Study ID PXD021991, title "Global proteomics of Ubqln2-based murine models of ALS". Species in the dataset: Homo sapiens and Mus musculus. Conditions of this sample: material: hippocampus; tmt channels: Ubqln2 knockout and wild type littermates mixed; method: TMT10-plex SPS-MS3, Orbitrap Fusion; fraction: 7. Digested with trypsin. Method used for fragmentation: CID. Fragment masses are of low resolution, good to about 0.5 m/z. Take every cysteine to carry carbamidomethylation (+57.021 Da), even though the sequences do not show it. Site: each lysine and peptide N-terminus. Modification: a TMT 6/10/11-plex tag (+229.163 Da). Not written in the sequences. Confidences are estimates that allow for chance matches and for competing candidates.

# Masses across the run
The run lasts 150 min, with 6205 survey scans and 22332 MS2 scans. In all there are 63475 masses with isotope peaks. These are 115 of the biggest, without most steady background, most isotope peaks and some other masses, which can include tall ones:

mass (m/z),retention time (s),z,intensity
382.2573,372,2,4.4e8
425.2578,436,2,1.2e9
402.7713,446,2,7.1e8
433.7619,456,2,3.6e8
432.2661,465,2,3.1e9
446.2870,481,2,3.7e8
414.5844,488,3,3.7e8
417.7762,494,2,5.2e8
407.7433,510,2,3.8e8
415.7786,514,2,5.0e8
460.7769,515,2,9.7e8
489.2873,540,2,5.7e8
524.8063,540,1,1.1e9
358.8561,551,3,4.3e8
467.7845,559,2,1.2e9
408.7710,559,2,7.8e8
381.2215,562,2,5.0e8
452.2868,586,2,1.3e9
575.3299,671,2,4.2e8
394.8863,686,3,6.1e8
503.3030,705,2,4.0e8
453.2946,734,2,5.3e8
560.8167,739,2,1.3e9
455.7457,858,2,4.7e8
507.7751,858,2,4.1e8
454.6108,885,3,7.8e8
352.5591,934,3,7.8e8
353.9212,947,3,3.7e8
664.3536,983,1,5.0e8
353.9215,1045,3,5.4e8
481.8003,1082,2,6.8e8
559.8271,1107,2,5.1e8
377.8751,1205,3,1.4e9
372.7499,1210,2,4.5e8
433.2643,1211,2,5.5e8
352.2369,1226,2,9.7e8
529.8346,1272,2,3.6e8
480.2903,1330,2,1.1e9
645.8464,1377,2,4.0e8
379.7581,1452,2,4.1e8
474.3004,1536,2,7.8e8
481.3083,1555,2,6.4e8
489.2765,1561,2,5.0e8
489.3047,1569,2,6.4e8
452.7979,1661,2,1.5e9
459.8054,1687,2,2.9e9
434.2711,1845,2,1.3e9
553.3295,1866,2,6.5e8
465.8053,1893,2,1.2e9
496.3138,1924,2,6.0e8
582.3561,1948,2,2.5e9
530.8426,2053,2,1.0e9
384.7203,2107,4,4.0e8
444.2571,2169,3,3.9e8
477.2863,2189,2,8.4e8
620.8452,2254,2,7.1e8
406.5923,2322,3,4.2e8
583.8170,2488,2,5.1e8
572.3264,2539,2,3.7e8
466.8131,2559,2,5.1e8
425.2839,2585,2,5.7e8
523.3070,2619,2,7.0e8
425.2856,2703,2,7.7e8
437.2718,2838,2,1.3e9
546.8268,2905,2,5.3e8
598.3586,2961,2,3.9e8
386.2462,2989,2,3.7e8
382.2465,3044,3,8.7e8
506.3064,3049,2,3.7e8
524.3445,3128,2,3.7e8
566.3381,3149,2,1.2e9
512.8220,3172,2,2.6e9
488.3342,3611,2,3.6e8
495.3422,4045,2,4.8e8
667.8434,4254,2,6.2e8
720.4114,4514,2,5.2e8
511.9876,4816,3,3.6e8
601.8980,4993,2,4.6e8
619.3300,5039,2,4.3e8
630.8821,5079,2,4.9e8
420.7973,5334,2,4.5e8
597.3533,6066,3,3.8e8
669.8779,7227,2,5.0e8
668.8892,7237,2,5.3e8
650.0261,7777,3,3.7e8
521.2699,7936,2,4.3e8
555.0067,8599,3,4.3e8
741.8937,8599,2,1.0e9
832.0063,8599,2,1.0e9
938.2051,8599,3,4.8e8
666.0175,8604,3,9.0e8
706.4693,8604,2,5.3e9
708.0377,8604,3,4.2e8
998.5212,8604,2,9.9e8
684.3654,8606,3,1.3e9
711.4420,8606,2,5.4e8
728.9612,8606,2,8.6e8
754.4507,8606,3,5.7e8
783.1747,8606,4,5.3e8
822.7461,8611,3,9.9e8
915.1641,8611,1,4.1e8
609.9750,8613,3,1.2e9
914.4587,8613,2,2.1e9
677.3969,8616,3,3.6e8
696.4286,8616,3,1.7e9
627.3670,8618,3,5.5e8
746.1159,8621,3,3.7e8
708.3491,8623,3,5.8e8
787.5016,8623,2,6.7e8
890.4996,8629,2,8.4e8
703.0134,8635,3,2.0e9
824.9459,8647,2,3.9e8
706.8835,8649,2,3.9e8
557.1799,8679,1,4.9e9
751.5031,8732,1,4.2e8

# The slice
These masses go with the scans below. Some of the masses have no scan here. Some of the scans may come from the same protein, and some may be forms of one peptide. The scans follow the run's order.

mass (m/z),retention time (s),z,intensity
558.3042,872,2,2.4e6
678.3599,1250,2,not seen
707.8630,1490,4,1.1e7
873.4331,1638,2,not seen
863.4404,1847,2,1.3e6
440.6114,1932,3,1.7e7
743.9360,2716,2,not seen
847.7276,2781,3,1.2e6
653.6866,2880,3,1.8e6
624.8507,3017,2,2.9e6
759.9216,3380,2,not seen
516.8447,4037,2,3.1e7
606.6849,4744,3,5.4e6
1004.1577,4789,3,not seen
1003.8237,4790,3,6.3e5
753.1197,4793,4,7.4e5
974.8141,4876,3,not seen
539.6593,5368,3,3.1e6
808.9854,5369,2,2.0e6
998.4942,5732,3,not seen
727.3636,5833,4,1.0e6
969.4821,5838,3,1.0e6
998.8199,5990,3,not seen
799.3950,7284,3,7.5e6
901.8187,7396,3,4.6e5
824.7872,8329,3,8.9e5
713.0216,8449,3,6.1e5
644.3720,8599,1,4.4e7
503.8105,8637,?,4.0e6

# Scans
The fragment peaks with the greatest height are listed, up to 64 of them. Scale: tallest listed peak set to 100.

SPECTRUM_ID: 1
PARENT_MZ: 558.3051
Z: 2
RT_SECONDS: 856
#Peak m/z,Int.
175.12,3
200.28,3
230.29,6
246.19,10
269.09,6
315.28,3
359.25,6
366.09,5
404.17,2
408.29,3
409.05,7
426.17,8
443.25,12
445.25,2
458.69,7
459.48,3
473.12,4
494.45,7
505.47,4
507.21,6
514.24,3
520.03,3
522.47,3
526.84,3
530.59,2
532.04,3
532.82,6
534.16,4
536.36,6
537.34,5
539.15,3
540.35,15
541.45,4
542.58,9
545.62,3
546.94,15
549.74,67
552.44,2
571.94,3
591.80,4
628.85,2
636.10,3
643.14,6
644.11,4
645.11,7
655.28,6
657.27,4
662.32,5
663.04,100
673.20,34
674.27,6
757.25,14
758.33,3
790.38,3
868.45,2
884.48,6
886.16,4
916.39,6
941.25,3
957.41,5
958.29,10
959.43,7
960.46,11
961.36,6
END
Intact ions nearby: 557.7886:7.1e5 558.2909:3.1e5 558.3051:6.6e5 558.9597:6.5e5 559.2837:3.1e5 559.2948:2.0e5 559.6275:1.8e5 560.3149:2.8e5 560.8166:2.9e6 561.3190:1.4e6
Fragment assignments:
175.12 → y1 +R
443.25 → y4 +PNG
757.25 → y7 +NSL
359.25 → b1 +E
473.12 → b2 +N
673.20 → b4 +SL
884.48 → b6 +PN
426.17 → y4-NH3
655.28 → b4-H2O
445.25 → a2
674.27 → b4 iso1
758.33 → y7 iso1
Sequence: ENSLPNGR
Reliability: 0.65
Could also be: nothing close
Protein: RAS protein activator like 2 (Rasal2, E9PW37), if the peptide is right

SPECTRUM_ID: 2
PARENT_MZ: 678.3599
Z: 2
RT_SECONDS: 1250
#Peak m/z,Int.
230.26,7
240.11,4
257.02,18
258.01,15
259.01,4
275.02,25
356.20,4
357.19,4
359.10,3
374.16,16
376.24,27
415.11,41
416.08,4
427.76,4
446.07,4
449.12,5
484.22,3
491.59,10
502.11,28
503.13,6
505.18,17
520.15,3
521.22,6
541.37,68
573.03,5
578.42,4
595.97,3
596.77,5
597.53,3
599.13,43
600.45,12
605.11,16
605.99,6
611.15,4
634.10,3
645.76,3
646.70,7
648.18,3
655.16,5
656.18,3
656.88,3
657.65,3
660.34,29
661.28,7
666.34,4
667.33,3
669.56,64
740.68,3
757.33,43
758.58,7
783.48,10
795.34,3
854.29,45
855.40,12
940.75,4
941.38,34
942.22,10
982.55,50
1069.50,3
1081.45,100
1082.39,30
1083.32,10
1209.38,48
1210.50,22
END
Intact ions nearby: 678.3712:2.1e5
Fragment assignments:
275.02 → y2 +QQ
374.16 → y3 +V
502.11 → y4 +Q
660.34 → y6 +SA
757.33 → y7 +P
941.38 → y9 +PS
1069.50 → y10 +Q
415.11 → b2 +GQ
599.13 → b4 +PS
783.48 → b6 +PS
854.29 → b7 +A
982.55 → b8 +Q
1081.45 → b9 +V
1209.38 → b10 +Q
257.02 → y2-H2O
356.20 → y3-H2O
357.19 → y3-NH3
669.56 → p-H2O++
416.08 → b2 iso1
503.13 → y4 iso1
661.28 → y6 iso1
855.40 → b7 iso1
942.22 → y9 iso1
1082.39 → b9 iso1
1210.50 → b10 iso1
Sequence: GQPSPSAQVQQ
Reliability: 0.99
Could also be: nothing close
Protein: Stress-activated protein kinase JNK (Mapk10, Q80W82)

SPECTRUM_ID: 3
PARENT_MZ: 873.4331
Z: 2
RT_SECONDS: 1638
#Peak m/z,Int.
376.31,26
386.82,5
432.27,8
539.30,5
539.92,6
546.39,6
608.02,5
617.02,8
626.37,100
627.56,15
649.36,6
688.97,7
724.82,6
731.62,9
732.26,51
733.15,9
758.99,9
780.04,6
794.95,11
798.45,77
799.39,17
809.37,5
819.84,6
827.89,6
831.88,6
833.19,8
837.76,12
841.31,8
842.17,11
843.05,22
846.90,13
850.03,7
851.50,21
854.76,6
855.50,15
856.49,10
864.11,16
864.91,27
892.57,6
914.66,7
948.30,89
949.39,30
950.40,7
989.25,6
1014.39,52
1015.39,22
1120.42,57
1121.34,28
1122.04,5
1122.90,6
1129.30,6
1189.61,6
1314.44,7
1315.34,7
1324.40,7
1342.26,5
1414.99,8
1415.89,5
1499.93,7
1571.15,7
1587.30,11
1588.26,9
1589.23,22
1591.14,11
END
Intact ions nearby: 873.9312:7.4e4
Fragment assignments:
376.31 → y1 +K
539.30 → y2 +Y
626.37 → y3 +S
798.45 → y5 +GD
1014.39 → y7 +TD
1129.30 → y8 +D
1314.44 → y10 +NA
432.27 → b2 +TT
546.39 → b3 +N
732.26 → b5 +AD
833.19 → b6 +T
948.30 → b7 +D
1120.42 → b9 +GD
1189.61 → b10-H2O
627.56 → y3 iso1
733.15 → b5 iso1
799.39 → y5 iso1
949.39 → b7 iso1
1015.39 → y7 iso1
1121.34 → b9 iso1
1315.34 → y10 iso1
Sequence: TTNADTDGDSYK
Reliability: 0.99
Could also be: nothing close
Protein: Beta-adducin (Add2, Q9QYB8)

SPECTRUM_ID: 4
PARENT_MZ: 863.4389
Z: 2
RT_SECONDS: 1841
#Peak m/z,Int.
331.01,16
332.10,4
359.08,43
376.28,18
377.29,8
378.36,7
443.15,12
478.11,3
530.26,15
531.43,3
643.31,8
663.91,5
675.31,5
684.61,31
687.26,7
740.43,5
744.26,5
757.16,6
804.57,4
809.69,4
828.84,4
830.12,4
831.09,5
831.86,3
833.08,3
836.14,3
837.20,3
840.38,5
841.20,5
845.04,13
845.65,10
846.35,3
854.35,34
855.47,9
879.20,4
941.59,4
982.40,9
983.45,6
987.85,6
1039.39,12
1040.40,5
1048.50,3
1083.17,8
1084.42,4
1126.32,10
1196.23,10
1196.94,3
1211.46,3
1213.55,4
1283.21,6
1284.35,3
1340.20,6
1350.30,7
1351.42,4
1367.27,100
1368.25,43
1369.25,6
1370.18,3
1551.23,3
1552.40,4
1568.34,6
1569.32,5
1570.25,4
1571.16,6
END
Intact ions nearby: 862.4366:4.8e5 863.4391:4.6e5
Fragment assignments:
443.15 → y5
530.26 → y6 +S
643.31 → y7 +L
757.16 → y8 +N
982.40 → y10 +PQ
1039.39 → y11 +G
1126.32 → y12 +S
1213.55 → y13 +S
1367.27 → y15 +PG
684.61 → y15++
359.08 → b1 +E
687.26 → b5
744.26 → b6 +G
841.20 → b7 +P
1083.17 → b9 +QN
331.01 → a1
1196.23 → b10 or y13-NH3
854.35 → p-H2O++
531.43 → y6 iso1
983.45 → y10 iso1
1040.40 → y11 iso1
1368.25 → y15 iso1
Sequence: EPGSSGPQNLSGPGGR
Reliability: 0.98
Could also be: nothing close
Protein: Nonsense-mediated mRNA decay factor SMG9 (Smg9, Q9DB90)

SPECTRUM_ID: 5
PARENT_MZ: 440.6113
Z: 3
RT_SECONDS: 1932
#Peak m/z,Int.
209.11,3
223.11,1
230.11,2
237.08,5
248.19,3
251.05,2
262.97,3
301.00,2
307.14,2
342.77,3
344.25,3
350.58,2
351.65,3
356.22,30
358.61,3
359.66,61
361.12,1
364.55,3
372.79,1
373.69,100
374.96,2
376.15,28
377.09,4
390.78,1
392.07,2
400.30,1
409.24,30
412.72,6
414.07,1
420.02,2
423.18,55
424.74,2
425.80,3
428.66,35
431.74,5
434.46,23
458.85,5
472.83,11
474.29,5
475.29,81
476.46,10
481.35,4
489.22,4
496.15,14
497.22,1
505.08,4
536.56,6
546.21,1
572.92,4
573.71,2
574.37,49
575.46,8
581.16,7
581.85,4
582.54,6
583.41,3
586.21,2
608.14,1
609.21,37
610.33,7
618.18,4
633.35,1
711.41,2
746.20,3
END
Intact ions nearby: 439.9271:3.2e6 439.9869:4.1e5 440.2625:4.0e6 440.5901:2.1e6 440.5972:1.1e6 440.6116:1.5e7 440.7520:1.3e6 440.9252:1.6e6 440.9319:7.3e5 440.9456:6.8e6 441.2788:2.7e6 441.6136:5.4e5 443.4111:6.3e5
Fragment assignments:
376.15 → y1 +K
475.29 → y2 +V
574.37 → y3 +V
711.41 → y4 +H
356.22 → y4++
412.72 → y5++ +L
481.35 → y6++ +H
496.15 → b2 +EH
609.21 → b3 +L
373.69 → b4++ +H
423.18 → b5++ +V
472.83 → b6++ +V
434.46 → p-H2O+++
377.09 → y1 iso1
476.46 → y2 iso1
497.22 → b2 iso1
575.46 → y3 iso1
610.33 → b3 iso1
Sequence: EHLHVVK
Reliability: 0.99
Could also be: nothing close
Protein: Protein ERGIC-53 (Lman1, Q9D0F3)

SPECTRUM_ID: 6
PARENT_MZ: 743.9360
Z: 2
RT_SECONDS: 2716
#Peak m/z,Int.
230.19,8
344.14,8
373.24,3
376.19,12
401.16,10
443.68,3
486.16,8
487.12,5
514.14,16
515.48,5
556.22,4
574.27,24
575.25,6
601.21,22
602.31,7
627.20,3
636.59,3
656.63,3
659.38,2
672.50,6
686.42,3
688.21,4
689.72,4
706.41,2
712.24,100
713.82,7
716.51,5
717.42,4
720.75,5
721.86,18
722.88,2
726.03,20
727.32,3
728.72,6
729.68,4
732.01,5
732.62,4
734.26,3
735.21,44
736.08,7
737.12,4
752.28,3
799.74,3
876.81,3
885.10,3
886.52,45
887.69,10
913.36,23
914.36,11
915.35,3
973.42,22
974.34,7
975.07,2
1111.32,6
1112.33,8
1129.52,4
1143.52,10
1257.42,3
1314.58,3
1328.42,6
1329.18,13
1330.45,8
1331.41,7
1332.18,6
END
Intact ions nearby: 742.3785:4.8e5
Fragment assignments:
376.19 → y1 +K
574.27 → y3 +PT
688.21 → y4 +N
886.52 → y6 +PT
443.68 → y6++
973.42 → y7 +S
1143.52 → y9 +GI
344.14 → b1 +N
401.16 → b2 +G
514.14 → b3 +I
601.21 → b4 +S
913.36 → b7 +PTN
556.22 → y3-H2O
373.24 → a2
486.16 → a3
735.21 → p-H2O++
575.25 → y3 iso1
602.31 → b4 iso1
887.69 → y6 iso1
914.36 → b7 iso1
974.34 → y7 iso1
Sequence: NGISPTNPTK
Reliability: 0.99
Could also be: nothing close
Protein: RAS protein activator like 2 (Rasal2, E9PW37) (or a close relative)

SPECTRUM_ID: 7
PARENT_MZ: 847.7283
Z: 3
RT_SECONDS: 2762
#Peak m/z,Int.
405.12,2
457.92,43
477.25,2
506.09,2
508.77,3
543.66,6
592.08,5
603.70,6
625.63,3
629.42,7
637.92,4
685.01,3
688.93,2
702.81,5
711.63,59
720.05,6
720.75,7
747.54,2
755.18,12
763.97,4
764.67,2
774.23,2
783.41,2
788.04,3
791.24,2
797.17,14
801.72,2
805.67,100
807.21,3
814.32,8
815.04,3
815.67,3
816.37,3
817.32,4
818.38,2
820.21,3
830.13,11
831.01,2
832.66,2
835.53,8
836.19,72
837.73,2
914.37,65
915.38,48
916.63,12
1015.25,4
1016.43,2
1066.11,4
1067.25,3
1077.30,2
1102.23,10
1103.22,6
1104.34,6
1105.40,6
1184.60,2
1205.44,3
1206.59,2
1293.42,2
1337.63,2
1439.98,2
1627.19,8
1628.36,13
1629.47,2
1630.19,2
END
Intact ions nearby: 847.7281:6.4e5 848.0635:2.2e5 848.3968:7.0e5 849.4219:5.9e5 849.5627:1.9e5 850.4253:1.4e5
Fragment assignments:
477.25 → y4
592.08 → y5 +D
817.32 → y7 +PQ
914.37 → y8 +P
457.92 → y8++
1015.25 → y9 +T
1102.23 → y10 +S
1205.44 → b10
763.97 → b13++ +SFS
711.63 → b12-H2O++
805.67 → b14-H2O++
755.18 → b13-H2O++ or b13-NH3++
818.38 → y7 iso1
915.38 → y8 iso1
1016.43 → y9 iso1
1103.22 → y10 iso1
1206.59 → b10 iso1
Sequence: NN(+0.98)GSNNSSVTSFSTPPQDSSQR
Reliability: 0.75
Could also be: N(+0.98)NGSNNSSVTSFSTPPQDSSQR - 0.20
The site of the modification is ambiguous.
Protein: WD repeat-containing protein 47 (Wdr47, Q8CGF6)

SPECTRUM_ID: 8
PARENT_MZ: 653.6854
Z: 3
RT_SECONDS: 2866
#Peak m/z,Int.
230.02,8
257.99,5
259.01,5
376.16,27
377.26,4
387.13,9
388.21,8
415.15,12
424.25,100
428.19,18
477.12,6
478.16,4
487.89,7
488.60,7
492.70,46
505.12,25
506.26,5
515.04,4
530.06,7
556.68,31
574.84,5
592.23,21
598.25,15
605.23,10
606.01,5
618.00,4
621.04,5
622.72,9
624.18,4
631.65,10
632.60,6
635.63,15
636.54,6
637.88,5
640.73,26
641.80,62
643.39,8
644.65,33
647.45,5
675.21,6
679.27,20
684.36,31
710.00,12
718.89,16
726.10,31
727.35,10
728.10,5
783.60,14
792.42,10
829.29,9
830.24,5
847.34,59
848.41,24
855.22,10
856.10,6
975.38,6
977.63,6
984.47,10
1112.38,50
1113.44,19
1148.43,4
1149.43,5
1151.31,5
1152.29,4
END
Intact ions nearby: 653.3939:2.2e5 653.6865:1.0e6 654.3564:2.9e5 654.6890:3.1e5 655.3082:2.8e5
Fragment assignments:
376.16 → y1 +K
505.12 → y2 +E
592.23 → y3 +S
679.27 → y4 +S
847.34 → y6 +PA
424.25 → y6++
975.38 → y7 +Q
598.25 → b4
855.22 → b6 +QE
428.19 → b6++
984.47 → b7 +E
492.70 → b7++
1112.38 → b8 +Q
556.68 → b8++
605.23 → b9++ +P
640.73 → b10++ +A
684.36 → b11++ +S
792.42 → b13++ +SE
829.29 → y6-H2O
631.65 → b10-H2O++
675.21 → b11-H2O++
718.89 → b12-H2O++
377.26 → y1 iso1
506.26 → y2 iso1
830.24 → y6-H2O iso1
848.41 → y6 iso1
856.10 → b6 iso1
1113.44 → b8 iso1
Sequence: SAPIQEEQPASSEK
Reliability: 0.99
Could also be: nothing close
Protein: Spermatogenesis-associated serine-rich protein 2 (Spats2, Q8K1N4)

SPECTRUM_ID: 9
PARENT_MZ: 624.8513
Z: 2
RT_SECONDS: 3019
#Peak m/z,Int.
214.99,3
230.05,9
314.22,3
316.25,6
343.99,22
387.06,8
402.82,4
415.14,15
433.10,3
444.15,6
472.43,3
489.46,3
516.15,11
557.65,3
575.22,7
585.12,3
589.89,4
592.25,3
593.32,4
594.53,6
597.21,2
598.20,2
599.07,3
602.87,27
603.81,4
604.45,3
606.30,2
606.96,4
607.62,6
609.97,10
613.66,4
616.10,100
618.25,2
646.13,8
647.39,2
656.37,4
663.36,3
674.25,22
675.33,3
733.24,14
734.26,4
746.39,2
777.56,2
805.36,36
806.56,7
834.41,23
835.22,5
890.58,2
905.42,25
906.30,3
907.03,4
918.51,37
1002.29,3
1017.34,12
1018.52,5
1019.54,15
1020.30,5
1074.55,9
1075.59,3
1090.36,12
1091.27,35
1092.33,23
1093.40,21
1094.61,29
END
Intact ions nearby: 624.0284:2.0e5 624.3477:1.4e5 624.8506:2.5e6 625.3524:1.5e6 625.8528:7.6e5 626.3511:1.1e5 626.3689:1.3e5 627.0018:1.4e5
Fragment assignments:
444.15 → y4
733.24 → y7 +SAM
834.41 → y8 +T
905.42 → y9 +A
343.99 → b1 +N
415.14 → b2 +A
516.15 → b3 +T
674.25 → b5 +SA
805.36 → b6 +M
918.51 → b7 +L
1017.34 → b8 +V
1074.55 → b9 +G
214.99 → y2-NH3
585.12 → b4-H2O
656.37 → b5-H2O
316.25 → a1
387.06 → a2
616.10 → p-H2O++
675.33 → b5 iso1
734.26 → y7 iso1
806.56 → b6 iso1
835.22 → y8 iso1
906.30 → y9 iso1
1018.52 → b8 iso1
1075.59 → b9 iso1
Sequence: NATSAMLVGR
Reliability: 0.99
Could also be: nothing close
Protein: GATOR2 complex protein WDR59 (Wdr59, Q8C0M0)

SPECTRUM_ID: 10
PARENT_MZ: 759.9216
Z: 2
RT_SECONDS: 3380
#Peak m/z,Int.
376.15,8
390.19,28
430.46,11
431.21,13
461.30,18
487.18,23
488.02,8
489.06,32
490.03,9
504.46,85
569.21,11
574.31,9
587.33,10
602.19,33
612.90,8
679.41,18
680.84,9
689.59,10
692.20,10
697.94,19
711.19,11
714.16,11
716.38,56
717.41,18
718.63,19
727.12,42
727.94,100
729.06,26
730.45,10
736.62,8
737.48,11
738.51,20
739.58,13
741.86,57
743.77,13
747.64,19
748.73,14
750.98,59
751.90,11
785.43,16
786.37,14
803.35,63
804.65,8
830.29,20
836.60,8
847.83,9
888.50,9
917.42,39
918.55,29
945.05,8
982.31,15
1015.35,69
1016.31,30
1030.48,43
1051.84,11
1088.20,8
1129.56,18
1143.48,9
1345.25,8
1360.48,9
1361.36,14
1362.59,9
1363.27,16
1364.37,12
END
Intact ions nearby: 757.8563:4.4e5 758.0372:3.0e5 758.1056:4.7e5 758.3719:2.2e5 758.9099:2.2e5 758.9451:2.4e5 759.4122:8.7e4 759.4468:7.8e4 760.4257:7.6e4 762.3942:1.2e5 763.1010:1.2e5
Fragment assignments:
376.15 → y1 +K
504.46 → y2 +Q
716.38 → y4 +PD
830.29 → y5 +N
917.42 → y6 +S
1030.48 → y7 +L
1129.56 → y8 +V
390.19 → b1 +C
489.06 → b2 +V
602.19 → b3 +L
803.35 → b5 +SN
1015.35 → b7 +PD
1143.48 → b8 +Q
487.18 → y2-NH3
785.43 → b5-H2O
461.30 → a2
574.31 → a3
750.98 → p-H2O++
488.02 → y2-NH3 iso1
490.03 → b2 iso1
717.41 → y4 iso1
918.55 → y6 iso1
1016.31 → b7 iso1
Sequence: CVLSNPDQK
Reliability: 0.99
Could also be: nothing close
Protein: Nuclear factor 1 C-type (Nfic, P70255) (or a close relative)

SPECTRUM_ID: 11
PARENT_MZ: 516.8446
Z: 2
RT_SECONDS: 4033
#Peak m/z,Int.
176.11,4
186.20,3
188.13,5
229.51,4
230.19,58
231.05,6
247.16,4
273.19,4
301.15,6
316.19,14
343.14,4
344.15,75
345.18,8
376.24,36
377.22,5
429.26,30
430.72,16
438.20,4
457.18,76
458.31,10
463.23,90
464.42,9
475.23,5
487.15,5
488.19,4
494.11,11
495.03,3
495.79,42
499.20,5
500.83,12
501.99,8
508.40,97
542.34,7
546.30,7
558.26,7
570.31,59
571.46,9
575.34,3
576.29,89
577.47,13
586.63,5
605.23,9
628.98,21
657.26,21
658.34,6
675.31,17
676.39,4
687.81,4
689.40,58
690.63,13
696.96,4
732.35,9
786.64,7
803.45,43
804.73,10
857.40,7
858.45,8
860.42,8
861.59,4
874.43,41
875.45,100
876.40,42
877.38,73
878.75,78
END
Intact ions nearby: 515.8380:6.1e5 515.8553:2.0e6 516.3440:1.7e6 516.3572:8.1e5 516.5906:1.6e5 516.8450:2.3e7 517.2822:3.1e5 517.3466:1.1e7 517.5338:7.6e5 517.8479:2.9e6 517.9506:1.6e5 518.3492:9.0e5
Fragment assignments: no assignments
Sequence: no confident match

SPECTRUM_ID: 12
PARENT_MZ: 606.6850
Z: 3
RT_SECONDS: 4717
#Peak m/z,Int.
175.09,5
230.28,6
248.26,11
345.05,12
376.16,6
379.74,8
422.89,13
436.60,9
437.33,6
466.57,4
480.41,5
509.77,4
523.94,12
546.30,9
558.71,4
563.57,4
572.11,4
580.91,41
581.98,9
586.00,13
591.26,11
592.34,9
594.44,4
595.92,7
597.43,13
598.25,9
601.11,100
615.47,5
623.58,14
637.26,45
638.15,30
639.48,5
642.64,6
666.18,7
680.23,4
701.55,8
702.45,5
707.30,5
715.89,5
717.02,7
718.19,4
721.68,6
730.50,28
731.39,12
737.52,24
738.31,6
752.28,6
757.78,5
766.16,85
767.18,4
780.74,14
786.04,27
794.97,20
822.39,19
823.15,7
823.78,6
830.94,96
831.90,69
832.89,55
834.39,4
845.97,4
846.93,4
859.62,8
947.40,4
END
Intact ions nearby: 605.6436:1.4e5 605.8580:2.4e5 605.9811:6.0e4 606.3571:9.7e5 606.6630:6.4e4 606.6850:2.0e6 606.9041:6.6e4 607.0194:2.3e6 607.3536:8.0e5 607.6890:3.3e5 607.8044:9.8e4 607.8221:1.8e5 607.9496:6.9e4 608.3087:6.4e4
Fragment assignments:
175.09 → y1 +R
859.62 → y7
523.94 → b6++
580.91 → b7++ +N
637.26 → b8++ +I
766.16 → b10++ +WA
822.39 → b11++ +L
730.50 → b9++ or a3
601.11 → p-H2O+++
Sequence: KGNNSSNIWALR
Reliability: 0.99
Could also be: nothing close
Protein: Beta-adducin (Add2, Q9QYB8)

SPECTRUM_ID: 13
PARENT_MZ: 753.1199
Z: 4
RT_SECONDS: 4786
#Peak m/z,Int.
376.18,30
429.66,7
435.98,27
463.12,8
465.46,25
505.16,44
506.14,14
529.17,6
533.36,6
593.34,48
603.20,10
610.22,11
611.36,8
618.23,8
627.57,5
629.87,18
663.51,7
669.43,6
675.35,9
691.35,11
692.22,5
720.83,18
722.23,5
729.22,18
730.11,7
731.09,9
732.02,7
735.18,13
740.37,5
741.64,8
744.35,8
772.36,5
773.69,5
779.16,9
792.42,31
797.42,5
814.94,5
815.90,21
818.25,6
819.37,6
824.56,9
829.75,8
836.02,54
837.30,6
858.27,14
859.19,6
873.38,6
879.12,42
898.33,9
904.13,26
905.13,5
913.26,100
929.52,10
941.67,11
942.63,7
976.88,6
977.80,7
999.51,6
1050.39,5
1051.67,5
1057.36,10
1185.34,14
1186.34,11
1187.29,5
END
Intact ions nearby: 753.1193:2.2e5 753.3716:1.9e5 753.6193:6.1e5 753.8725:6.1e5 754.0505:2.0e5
Fragment assignments:
376.18 → y1 +K
505.16 → y2 +E
618.23 → y3 +L
675.35 → y4 +G
819.37 → y6 +GS
814.94 → y13++
913.26 → y15++ +PV
976.88 → y16++ +Q
729.22 → b5
858.27 → b6 +E
1057.36 → b8 +AQ
1185.34 → b9 +Q
593.34 → b9++
691.35 → b11++ +PV
735.18 → b12++ +S
744.35 → y5-H2O
506.14 → y2 iso1
730.11 → b5 iso1
859.19 → b6 iso1
1186.34 → b9 iso1
Sequence: SDTPVEAQQPVSSEAM(+15.99)CQGSGLEK
Reliability: 0.99
Could also be: nothing close
Protein: WD repeat-containing protein 47 (Wdr47, Q8CGF6)

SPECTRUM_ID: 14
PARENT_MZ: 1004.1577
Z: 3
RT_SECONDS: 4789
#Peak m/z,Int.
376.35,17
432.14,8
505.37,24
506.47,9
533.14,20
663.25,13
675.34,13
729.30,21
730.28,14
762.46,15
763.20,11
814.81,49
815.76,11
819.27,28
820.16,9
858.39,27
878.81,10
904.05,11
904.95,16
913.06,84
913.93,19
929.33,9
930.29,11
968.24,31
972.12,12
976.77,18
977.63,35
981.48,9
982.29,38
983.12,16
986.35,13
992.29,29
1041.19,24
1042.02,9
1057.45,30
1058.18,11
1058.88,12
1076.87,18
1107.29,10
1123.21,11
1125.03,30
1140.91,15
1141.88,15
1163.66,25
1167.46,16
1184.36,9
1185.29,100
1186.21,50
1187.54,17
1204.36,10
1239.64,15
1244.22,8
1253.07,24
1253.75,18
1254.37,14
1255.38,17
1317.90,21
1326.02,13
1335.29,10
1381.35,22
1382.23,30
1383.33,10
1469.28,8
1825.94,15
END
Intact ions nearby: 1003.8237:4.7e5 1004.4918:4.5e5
Fragment assignments:
376.35 → y1 +K
675.34 → y4 +GLE
819.27 → y6 +GS
1107.29 → y8 +CQ
1254.37 → y9 +M(+15.99)
663.25 → y10++ +A
814.81 → y13++ +SSE
913.06 → y15++ +PV
976.77 → y16++ +Q
1041.19 → y17++ +Q
1076.87 → y18++ +A
1140.91 → y19++ +E
432.14 → b2 +SD
533.14 → b3 +T
729.30 → b5 +PV
858.39 → b6 +E
929.33 → b7 +A
1057.45 → b8 +Q
1185.29 → b9 +Q
878.81 → b15++
1253.07 → b22++
1317.90 → b23++ +E
904.05 → y15-H2O++
1167.46 → b9-H2O
1187.54 → b21-H2O++
1244.22 → b22-H2O++
505.37 → y2 or a3
762.46 → y5 or y12-H2O++
820.16 → y6 iso1
1186.21 → b9 iso1
Sequence: SDTPVEAQQPVSSEAM(+15.99)CQGSGLEK selected as M+1
Reliability: 0.95
Could also be: nothing close
Protein: WD repeat-containing protein 47 (Wdr47, Q8CGF6)

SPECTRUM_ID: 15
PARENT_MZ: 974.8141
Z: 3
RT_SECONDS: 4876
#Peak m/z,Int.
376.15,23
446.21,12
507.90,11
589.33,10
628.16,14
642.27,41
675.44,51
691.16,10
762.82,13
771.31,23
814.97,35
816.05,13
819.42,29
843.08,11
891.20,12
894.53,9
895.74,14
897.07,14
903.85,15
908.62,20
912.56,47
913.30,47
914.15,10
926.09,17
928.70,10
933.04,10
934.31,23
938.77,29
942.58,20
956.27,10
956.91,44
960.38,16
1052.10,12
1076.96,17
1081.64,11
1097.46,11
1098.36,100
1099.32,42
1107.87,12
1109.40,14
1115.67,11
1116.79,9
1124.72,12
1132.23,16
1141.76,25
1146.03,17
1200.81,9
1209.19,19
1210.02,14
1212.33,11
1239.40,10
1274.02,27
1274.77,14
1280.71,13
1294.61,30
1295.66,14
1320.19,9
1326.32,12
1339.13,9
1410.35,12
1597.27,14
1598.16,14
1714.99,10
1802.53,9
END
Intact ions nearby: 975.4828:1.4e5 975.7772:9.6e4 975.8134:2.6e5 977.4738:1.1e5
Compared with scan 13, this peptide measures about 87.03 Da lighter. Recurring here: that scan's y1, y4, y6 and y13++. Moved by the same mass: scan 13's b5 to 642.27 (b4 here), b9 to 1098.36 (b8 here).
Fragment assignments:
376.15 → y1 +K
675.44 → y4 +GLE
819.42 → y6 +GS
814.97 → y13++
912.56 → y15++ +PV
1076.96 → y18++ +AQQ
1239.40 → y21++ +PVE
446.21 → b2 +DT
642.27 → b4 +PV
1098.36 → b8
1294.61 → b10 +PV
691.16 → b11++ +S
908.62 → b15++
1124.72 → b19++
1274.02 → b22++ +GLE
903.85 → y15-H2O++
1280.71 → y22-H2O++
1115.67 → b19-H2O++
771.31 → b5 or y12++
1099.32 → b8 iso1
1295.66 → b10 iso1
Sequence: DTPVEAQQPVSSEAM(+15.99)CQGSGLEK
Reliability: 0.99
Could also be: nothing close
Protein: WD repeat-containing protein 47 (Wdr47, Q8CGF6)

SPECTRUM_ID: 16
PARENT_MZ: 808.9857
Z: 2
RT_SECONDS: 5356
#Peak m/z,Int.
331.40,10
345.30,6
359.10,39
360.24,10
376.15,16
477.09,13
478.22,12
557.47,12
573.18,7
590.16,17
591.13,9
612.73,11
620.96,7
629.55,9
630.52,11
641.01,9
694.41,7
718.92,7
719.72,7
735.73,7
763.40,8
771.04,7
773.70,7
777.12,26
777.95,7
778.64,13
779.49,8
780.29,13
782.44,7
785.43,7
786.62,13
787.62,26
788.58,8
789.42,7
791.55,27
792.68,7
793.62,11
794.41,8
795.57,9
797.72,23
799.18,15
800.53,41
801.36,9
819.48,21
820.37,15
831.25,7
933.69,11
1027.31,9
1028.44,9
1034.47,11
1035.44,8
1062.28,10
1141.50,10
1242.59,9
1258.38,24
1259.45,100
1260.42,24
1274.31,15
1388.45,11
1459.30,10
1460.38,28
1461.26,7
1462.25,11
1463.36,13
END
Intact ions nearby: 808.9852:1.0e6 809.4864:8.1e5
Fragment assignments:
376.15 → y1 +K
477.09 → y2 +T
590.16 → y3 +L
819.48 → y5 +TQ
1258.38 → y9
359.10 → b1 +E
1027.31 → b7
573.18 → y3-NH3
620.96 → y9-H2O++
780.29 → b5-H2O
360.24 → b1 iso1
591.13 → y3 iso1
Sequence: EPQTITQLTK
Reliability: 0.99
Could also be: nothing close
Protein: Protein FAM13C (Fam13c, Q9DBR2)

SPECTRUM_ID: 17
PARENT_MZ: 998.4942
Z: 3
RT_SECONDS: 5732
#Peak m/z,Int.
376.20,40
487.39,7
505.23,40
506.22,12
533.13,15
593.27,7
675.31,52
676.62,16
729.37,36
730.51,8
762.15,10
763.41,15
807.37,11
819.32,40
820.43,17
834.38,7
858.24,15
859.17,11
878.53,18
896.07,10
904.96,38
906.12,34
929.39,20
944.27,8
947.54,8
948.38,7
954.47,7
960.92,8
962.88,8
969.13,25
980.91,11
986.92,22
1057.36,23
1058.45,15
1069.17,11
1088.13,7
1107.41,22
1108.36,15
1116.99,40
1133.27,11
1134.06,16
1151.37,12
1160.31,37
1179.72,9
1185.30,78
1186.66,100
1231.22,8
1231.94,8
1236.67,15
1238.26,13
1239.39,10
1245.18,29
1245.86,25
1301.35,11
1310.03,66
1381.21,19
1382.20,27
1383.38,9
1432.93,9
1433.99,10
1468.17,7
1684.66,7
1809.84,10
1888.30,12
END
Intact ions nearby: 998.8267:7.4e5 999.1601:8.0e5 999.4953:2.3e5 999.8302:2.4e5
Relative to scan 13, the neutral mass is about 15.99 Da lighter. The peaks in common include that scan's b6, b8, b9, b9++, y1, y2, y4 and y6. Shifted by that mass, divided by the ion's charge: that scan's y13++ to 807.37, y15++ to 904.96, y16++ to 969.13.
Fragment assignments:
376.20 → y1 +K
505.23 → y2 +E
675.31 → y4 +GL
762.15 → y5 +S
819.32 → y6 +G
947.54 → y7 +Q
1107.41 → y8 +C
763.41 → y12++
807.37 → y13++ +S
904.96 → y15++ +PV
969.13 → y16++ +Q
1133.27 → y19++ +EAQ
1231.22 → y21++ +PV
533.13 → b3 +SDT
729.37 → b5 +PV
858.24 → b6 +E
929.39 → b7 +A
1057.36 → b8 +Q
1185.30 → b9 +Q
593.27 → b9++
1684.66 → b14
878.53 → b15++ +A
944.27 → b16++ +M
1088.13 → b18++ +CQ
1116.99 → b19++ +G
1160.31 → b20++ +S
1245.18 → b22++ +GL
1310.03 → b23++ +E
487.39 → y2-H2O
896.07 → y15-H2O++
1179.72 → b21-H2O++
506.22 → y2 iso1
730.51 → b5 iso1
820.43 → y6 iso1
1058.45 → b8 iso1
1108.36 → y8 iso1
Sequence: SDTPVEAQQPVSSEAMCQGSGLEK
Reliability: 0.99
Could also be: nothing close
Protein: WD repeat-containing protein 47 (Wdr47, Q8CGF6)

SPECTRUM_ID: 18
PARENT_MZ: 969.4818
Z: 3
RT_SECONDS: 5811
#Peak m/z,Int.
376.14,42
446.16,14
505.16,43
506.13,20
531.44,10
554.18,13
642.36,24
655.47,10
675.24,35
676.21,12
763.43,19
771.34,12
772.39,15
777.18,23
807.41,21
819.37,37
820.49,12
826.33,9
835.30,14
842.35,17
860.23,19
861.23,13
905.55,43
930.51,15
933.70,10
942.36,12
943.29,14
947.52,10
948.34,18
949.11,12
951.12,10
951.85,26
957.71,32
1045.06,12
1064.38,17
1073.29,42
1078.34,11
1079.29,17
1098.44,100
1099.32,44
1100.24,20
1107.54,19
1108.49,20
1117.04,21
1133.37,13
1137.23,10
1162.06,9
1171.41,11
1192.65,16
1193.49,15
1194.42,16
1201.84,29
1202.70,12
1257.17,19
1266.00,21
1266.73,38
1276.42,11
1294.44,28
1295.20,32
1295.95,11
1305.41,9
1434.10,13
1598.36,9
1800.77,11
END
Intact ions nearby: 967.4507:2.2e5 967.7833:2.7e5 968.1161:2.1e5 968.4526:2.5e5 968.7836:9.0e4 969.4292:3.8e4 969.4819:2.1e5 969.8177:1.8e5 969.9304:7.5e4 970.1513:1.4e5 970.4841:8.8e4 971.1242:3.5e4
Against scan 15, this peptide measures about 16.00 Da lighter. The peaks in common include that scan's b2, b4, b8, b10, y1, y4 and y6. Shifted by that mass, divided by the ion's charge: that scan's b22++ to 1266.00.
Fragment assignments:
376.14 → y1 +K
505.16 → y2 +E
675.24 → y4 +GL
819.37 → y6 +GS
947.52 → y7 +Q
1107.54 → y8 +C
554.18 → y8++
655.47 → y10++ +AM
763.43 → y12++ +SE
1133.37 → y19++
446.16 → b2 +DT
642.36 → b4 +PV
771.34 → b5 +E
842.35 → b6 +A
1098.44 → b8 +QQ
1294.44 → b10 +PV
835.30 → b14++
1073.29 → b18++
1201.84 → b21++ +SGL
1266.00 → b22++ +E
1192.65 → b21-H2O++
1257.17 → b22-H2O++
942.36 → a7
676.21 → y4 iso1
820.49 → y6 iso1
1099.32 → b8 iso1
Sequence: DTPVEAQQPVSSEAMCQGSGLEK
Reliability: 0.99
Could also be: nothing close
Protein: WD repeat-containing protein 47 (Wdr47, Q8CGF6)

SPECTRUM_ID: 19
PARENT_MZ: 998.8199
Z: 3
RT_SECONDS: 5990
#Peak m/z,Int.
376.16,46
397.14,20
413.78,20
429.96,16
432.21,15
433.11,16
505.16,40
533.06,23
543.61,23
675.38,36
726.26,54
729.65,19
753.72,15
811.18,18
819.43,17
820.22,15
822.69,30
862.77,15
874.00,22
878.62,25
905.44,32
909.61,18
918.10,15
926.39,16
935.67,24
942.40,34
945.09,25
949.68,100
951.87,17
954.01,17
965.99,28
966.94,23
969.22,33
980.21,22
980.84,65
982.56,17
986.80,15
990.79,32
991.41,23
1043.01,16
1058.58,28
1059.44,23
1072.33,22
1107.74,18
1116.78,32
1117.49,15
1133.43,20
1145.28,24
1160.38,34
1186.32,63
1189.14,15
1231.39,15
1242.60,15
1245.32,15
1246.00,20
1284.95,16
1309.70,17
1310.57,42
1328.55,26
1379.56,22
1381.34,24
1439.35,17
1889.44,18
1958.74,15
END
Compared with scan 17, the neutral mass is about 0.98 Da heavier. Recurring here: that scan's b19++, b20++, y1, y4, y6, y16++, y19++ and y21++.
Fragment assignments:
376.16 → y1 +K
675.38 → y4 +GLE
819.43 → y6 +GS
1309.70 → y10
969.22 → y16++
1133.43 → y19++ +EAQ(+0.98)
1231.39 → y21++ +PV
432.21 → b2 +SD
533.06 → b3 +T
1058.58 → b8
1186.32 → b9 +Q
1116.78 → b19++
1160.38 → b20++ +S
1189.14 → b21++ +G
1246.00 → b22++ +L
1310.57 → b23++ +E
726.26 → b12-H2O++
505.16 → y2 or a3
1059.44 → b8 iso1
Sequence: SDTPVEAQ(+0.98)QPVSSEAMCQGSGLEK
Reliability: 0.65
Could also be: SDTPVEAQQ(+0.98)PVSSEAMCQGSGLEK - 0.10; SDTPVEAQQPVSSEAMCQ(+0.98)GSGLEK - 0.05
The site of the modification is ambiguous.
Protein: WD repeat-containing protein 47 (Wdr47, Q8CGF6)

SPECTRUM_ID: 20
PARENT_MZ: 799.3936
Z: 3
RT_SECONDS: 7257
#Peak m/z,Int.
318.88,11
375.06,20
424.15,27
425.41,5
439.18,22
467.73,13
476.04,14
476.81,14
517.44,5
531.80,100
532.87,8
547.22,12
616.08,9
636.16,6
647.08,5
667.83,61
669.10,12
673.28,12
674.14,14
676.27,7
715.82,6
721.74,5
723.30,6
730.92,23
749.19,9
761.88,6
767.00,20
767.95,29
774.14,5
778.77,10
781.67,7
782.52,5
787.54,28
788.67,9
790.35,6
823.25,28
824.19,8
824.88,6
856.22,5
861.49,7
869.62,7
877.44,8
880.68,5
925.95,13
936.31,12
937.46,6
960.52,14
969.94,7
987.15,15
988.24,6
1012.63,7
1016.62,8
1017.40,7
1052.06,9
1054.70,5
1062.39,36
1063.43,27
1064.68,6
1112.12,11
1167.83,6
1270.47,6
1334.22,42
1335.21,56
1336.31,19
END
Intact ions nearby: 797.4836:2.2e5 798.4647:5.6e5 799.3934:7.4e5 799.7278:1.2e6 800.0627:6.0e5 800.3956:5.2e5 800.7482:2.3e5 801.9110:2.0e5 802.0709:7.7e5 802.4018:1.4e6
Fragment assignments:
547.22 → y5
676.27 → y6 +E
823.25 → y7 +F
936.31 → y8 +I
667.83 → y12++
880.68 → y16++
987.15 → y18++ +PD
424.15 → b2 +GH
636.16 → b4 +PD
318.88 → b4++
749.19 → b5 +L
375.06 → b5++
877.44 → b6 +Q
439.18 → b6++
467.73 → b7++ +G
1062.39 → b8 +Q
531.80 → b8++
616.08 → b10++ +PA
673.28 → b11++ +D
730.92 → b12++ +D
787.54 → b13++ +I
721.74 → b12-H2O++
778.77 → b13-NH3++ or b13-H2O++
937.46 → y8 iso1
1063.43 → b8 iso1
Sequence: GHPDLQGQPADDIFESIGDR
Reliability: 0.99
Could also be: nothing close
Protein: Protein ERGIC-53 (Lman1, Q9D0F3)

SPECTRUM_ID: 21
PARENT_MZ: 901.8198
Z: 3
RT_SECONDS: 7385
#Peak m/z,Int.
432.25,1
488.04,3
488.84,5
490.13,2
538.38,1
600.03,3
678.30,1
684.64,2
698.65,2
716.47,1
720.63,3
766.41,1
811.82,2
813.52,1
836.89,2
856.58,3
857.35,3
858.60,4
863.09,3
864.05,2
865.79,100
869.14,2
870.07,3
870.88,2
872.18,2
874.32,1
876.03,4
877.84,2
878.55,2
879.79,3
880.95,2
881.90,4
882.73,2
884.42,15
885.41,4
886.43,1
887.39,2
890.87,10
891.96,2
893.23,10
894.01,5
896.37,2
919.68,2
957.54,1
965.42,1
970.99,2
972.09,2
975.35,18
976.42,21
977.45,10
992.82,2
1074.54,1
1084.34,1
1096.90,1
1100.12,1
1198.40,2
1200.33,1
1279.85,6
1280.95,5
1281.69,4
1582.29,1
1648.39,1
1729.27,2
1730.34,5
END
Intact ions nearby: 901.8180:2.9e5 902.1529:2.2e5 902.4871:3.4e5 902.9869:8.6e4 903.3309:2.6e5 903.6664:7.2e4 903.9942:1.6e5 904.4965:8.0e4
Fragment assignments:
878.55 → y6
975.35 → y7 +P
884.42 → b7
885.41 → b7 iso1
Sequence: TTPGAQVSNLGMENVPLSSTNK
Reliability: 0.90
Could also be: nothing close
Protein: Spermatogenesis-associated serine-rich protein 2 (Spats2, Q8K1N4)

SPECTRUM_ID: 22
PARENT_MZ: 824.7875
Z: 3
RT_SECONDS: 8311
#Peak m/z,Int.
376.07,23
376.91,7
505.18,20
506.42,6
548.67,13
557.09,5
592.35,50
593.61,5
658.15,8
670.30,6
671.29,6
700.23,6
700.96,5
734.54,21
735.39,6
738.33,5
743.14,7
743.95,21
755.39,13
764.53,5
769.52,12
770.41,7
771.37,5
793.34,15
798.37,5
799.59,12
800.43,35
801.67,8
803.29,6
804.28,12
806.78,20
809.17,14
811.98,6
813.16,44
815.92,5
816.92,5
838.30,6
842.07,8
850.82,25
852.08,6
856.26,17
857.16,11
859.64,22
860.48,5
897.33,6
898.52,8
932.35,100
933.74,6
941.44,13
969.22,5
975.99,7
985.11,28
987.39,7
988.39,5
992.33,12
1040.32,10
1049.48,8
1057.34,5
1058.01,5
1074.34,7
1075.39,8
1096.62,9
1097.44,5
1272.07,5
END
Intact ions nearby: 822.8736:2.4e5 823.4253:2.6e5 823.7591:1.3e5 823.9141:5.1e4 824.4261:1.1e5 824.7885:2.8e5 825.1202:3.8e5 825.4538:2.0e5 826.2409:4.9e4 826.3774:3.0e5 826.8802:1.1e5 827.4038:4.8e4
Fragment assignments:
376.07 → y1 +K
505.18 → y2 +E
755.39 → y4 +YS
856.26 → y5 +T
987.39 → y6 +M
1074.34 → y7 +S
670.30 → b4
769.52 → b5 +V
1096.62 → b8 +QQA
809.17 → b13++
859.64 → b14++ +T
941.44 → b15++ +Y
1049.48 → b17++ +SE
738.33 → y4-NH3
838.30 → y5-H2O
734.54 → b12-H2O++
800.43 → b13-H2O++
932.35 → b15-H2O++
592.35 → y3 or b9++
376.91 → y1 iso1
770.41 → b5 iso1
857.16 → y5 iso1
988.39 → y6 iso1
1097.44 → b8 iso1
Sequence: TLLLVQQASSQSMTYSEK
Reliability: 0.99
Could also be: nothing close
Protein: RAS protein activator like 2 (Rasal2, E9PW37)

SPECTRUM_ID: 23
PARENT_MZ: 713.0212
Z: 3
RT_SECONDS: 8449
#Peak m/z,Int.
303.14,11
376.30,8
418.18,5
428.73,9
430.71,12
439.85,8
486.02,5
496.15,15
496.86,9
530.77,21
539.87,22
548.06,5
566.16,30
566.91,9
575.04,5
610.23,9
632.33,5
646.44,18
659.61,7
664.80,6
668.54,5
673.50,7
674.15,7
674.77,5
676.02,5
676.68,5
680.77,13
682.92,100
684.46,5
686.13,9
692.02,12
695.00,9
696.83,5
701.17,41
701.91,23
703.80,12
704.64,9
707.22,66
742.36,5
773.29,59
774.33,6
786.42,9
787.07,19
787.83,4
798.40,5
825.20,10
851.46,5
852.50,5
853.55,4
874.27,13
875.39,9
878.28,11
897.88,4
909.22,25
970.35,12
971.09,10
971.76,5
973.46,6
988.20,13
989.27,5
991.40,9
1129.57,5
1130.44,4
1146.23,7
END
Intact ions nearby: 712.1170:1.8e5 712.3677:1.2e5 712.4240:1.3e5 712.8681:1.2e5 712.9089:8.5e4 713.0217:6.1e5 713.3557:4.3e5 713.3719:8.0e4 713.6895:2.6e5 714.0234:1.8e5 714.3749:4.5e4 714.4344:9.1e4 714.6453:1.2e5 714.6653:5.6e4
Fragment assignments:
303.14 → y2 +QR
418.18 → y3 +D
676.02 → y5 +EE
773.29 → y6 +P
874.27 → y7 +T
988.20 → y8 +N
1146.23 → y10 +SA
878.28 → b6
439.85 → b6++
991.40 → b7 +L
539.87 → b8++ +S
632.33 → b10++ +AN
682.92 → b11++ +T
851.46 → b14-H2O++
707.22 → p-H2O+++
774.33 → y6 iso1
875.39 → y7 iso1
989.27 → y8 iso1
Sequence: SMVMSLLSANTPEEDQR
Reliability: 0.99
Could also be: nothing close
Protein: Nonsense-mediated mRNA decay factor SMG9 (Smg9, Q9DB90)

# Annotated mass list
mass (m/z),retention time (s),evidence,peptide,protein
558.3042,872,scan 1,ENSLPNGR (uncertain),"Rasal2, if the peptide is right"
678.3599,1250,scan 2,GQPSPSAQVQQ,Mapk10
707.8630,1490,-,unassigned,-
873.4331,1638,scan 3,TTNADTDGDSYK,Add2
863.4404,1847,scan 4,EPGSSGPQNLSGPGGR,Smg9
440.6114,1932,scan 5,EHLHVVK,Lman1
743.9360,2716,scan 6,NGISPTNPTK,Rasal2 (or a close relative)
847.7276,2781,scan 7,NN(+0.98)GSNNSSVTSFSTPPQDSSQR (site uncertain),Wdr47
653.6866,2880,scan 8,SAPIQEEQPASSEK,Spats2
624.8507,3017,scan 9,NATSAMLVGR,Wdr59
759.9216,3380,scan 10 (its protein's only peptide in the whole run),CVLSNPDQK,Nfic (or a close relative) (rests on one peptide)
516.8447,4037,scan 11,unassigned,-
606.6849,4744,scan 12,KGNNSSNIWALR,Add2
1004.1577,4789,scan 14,SDTPVEAQQPVSSEAM(+15.99)CQGSGLEK selected as M+1,Wdr47
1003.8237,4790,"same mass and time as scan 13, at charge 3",SDTPVEAQQPVSSEAM(+15.99)CQGSGLEK,Wdr47
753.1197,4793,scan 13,SDTPVEAQQPVSSEAM(+15.99)CQGSGLEK,Wdr47
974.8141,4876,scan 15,DTPVEAQQPVSSEAM(+15.99)CQGSGLEK,Wdr47
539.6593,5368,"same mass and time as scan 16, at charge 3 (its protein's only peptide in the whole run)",EPQTITQLTK,Fam13c (rests on one peptide)
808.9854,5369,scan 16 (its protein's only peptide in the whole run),EPQTITQLTK,Fam13c (rests on one peptide)
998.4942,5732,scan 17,SDTPVEAQQPVSSEAMCQGSGLEK,Wdr47
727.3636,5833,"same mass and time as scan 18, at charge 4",DTPVEAQQPVSSEAMCQGSGLEK,Wdr47
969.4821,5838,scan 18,DTPVEAQQPVSSEAMCQGSGLEK,Wdr47
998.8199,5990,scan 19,SDTPVEAQ(+0.98)QPVSSEAMCQGSGLEK (site uncertain),Wdr47
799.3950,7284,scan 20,GHPDLQGQPADDIFESIGDR,Lman1
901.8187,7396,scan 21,TTPGAQVSNLGMENVPLSSTNK,Spats2
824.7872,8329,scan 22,TLLLVQQASSQSMTYSEK,Rasal2
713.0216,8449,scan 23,SMVMSLLSANTPEEDQR,Smg9
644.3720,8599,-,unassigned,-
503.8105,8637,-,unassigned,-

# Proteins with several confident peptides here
- Scans 3 and 12: 2 peptides of Beta-adducin (Add2, Q9QYB8). These scans cover residues 77-88 and 669-680 of its 725 residues.
- Scans 4 and 23: 2 peptides of Nonsense-mediated mRNA decay factor SMG9 (Smg9, Q9DB90). These scans cover residues 22-37 and 218-234 of its 520 residues.
- Scans 5 and 20: 2 peptides of Protein ERGIC-53 (Lman1, Q9D0F3). These scans cover residues 318-337 and 448-454 of its 517 residues.
- Scans 6 and 22: 2 peptides of RAS protein activator like 2 (Rasal2, E9PW37). These scans cover residues 824-841 and 1263-1272 of its 1286 residues. 1 of the peptides could also come from a close relative. Scan 1 may belong here too.
- Scans 7, 13, 14, 15, 17, 18 and 19: 3 peptides of WD repeat-containing protein 47 (Wdr47, Q8CGF6). These scans cover residues 378-401 and 510-531 of its 920 residues.
- Scans 8 and 21: 2 peptides of Spermatogenesis-associated serine-rich protein 2 (Spats2, Q8K1N4). These scans cover residues 112-125 and 211-232 of its 545 residues.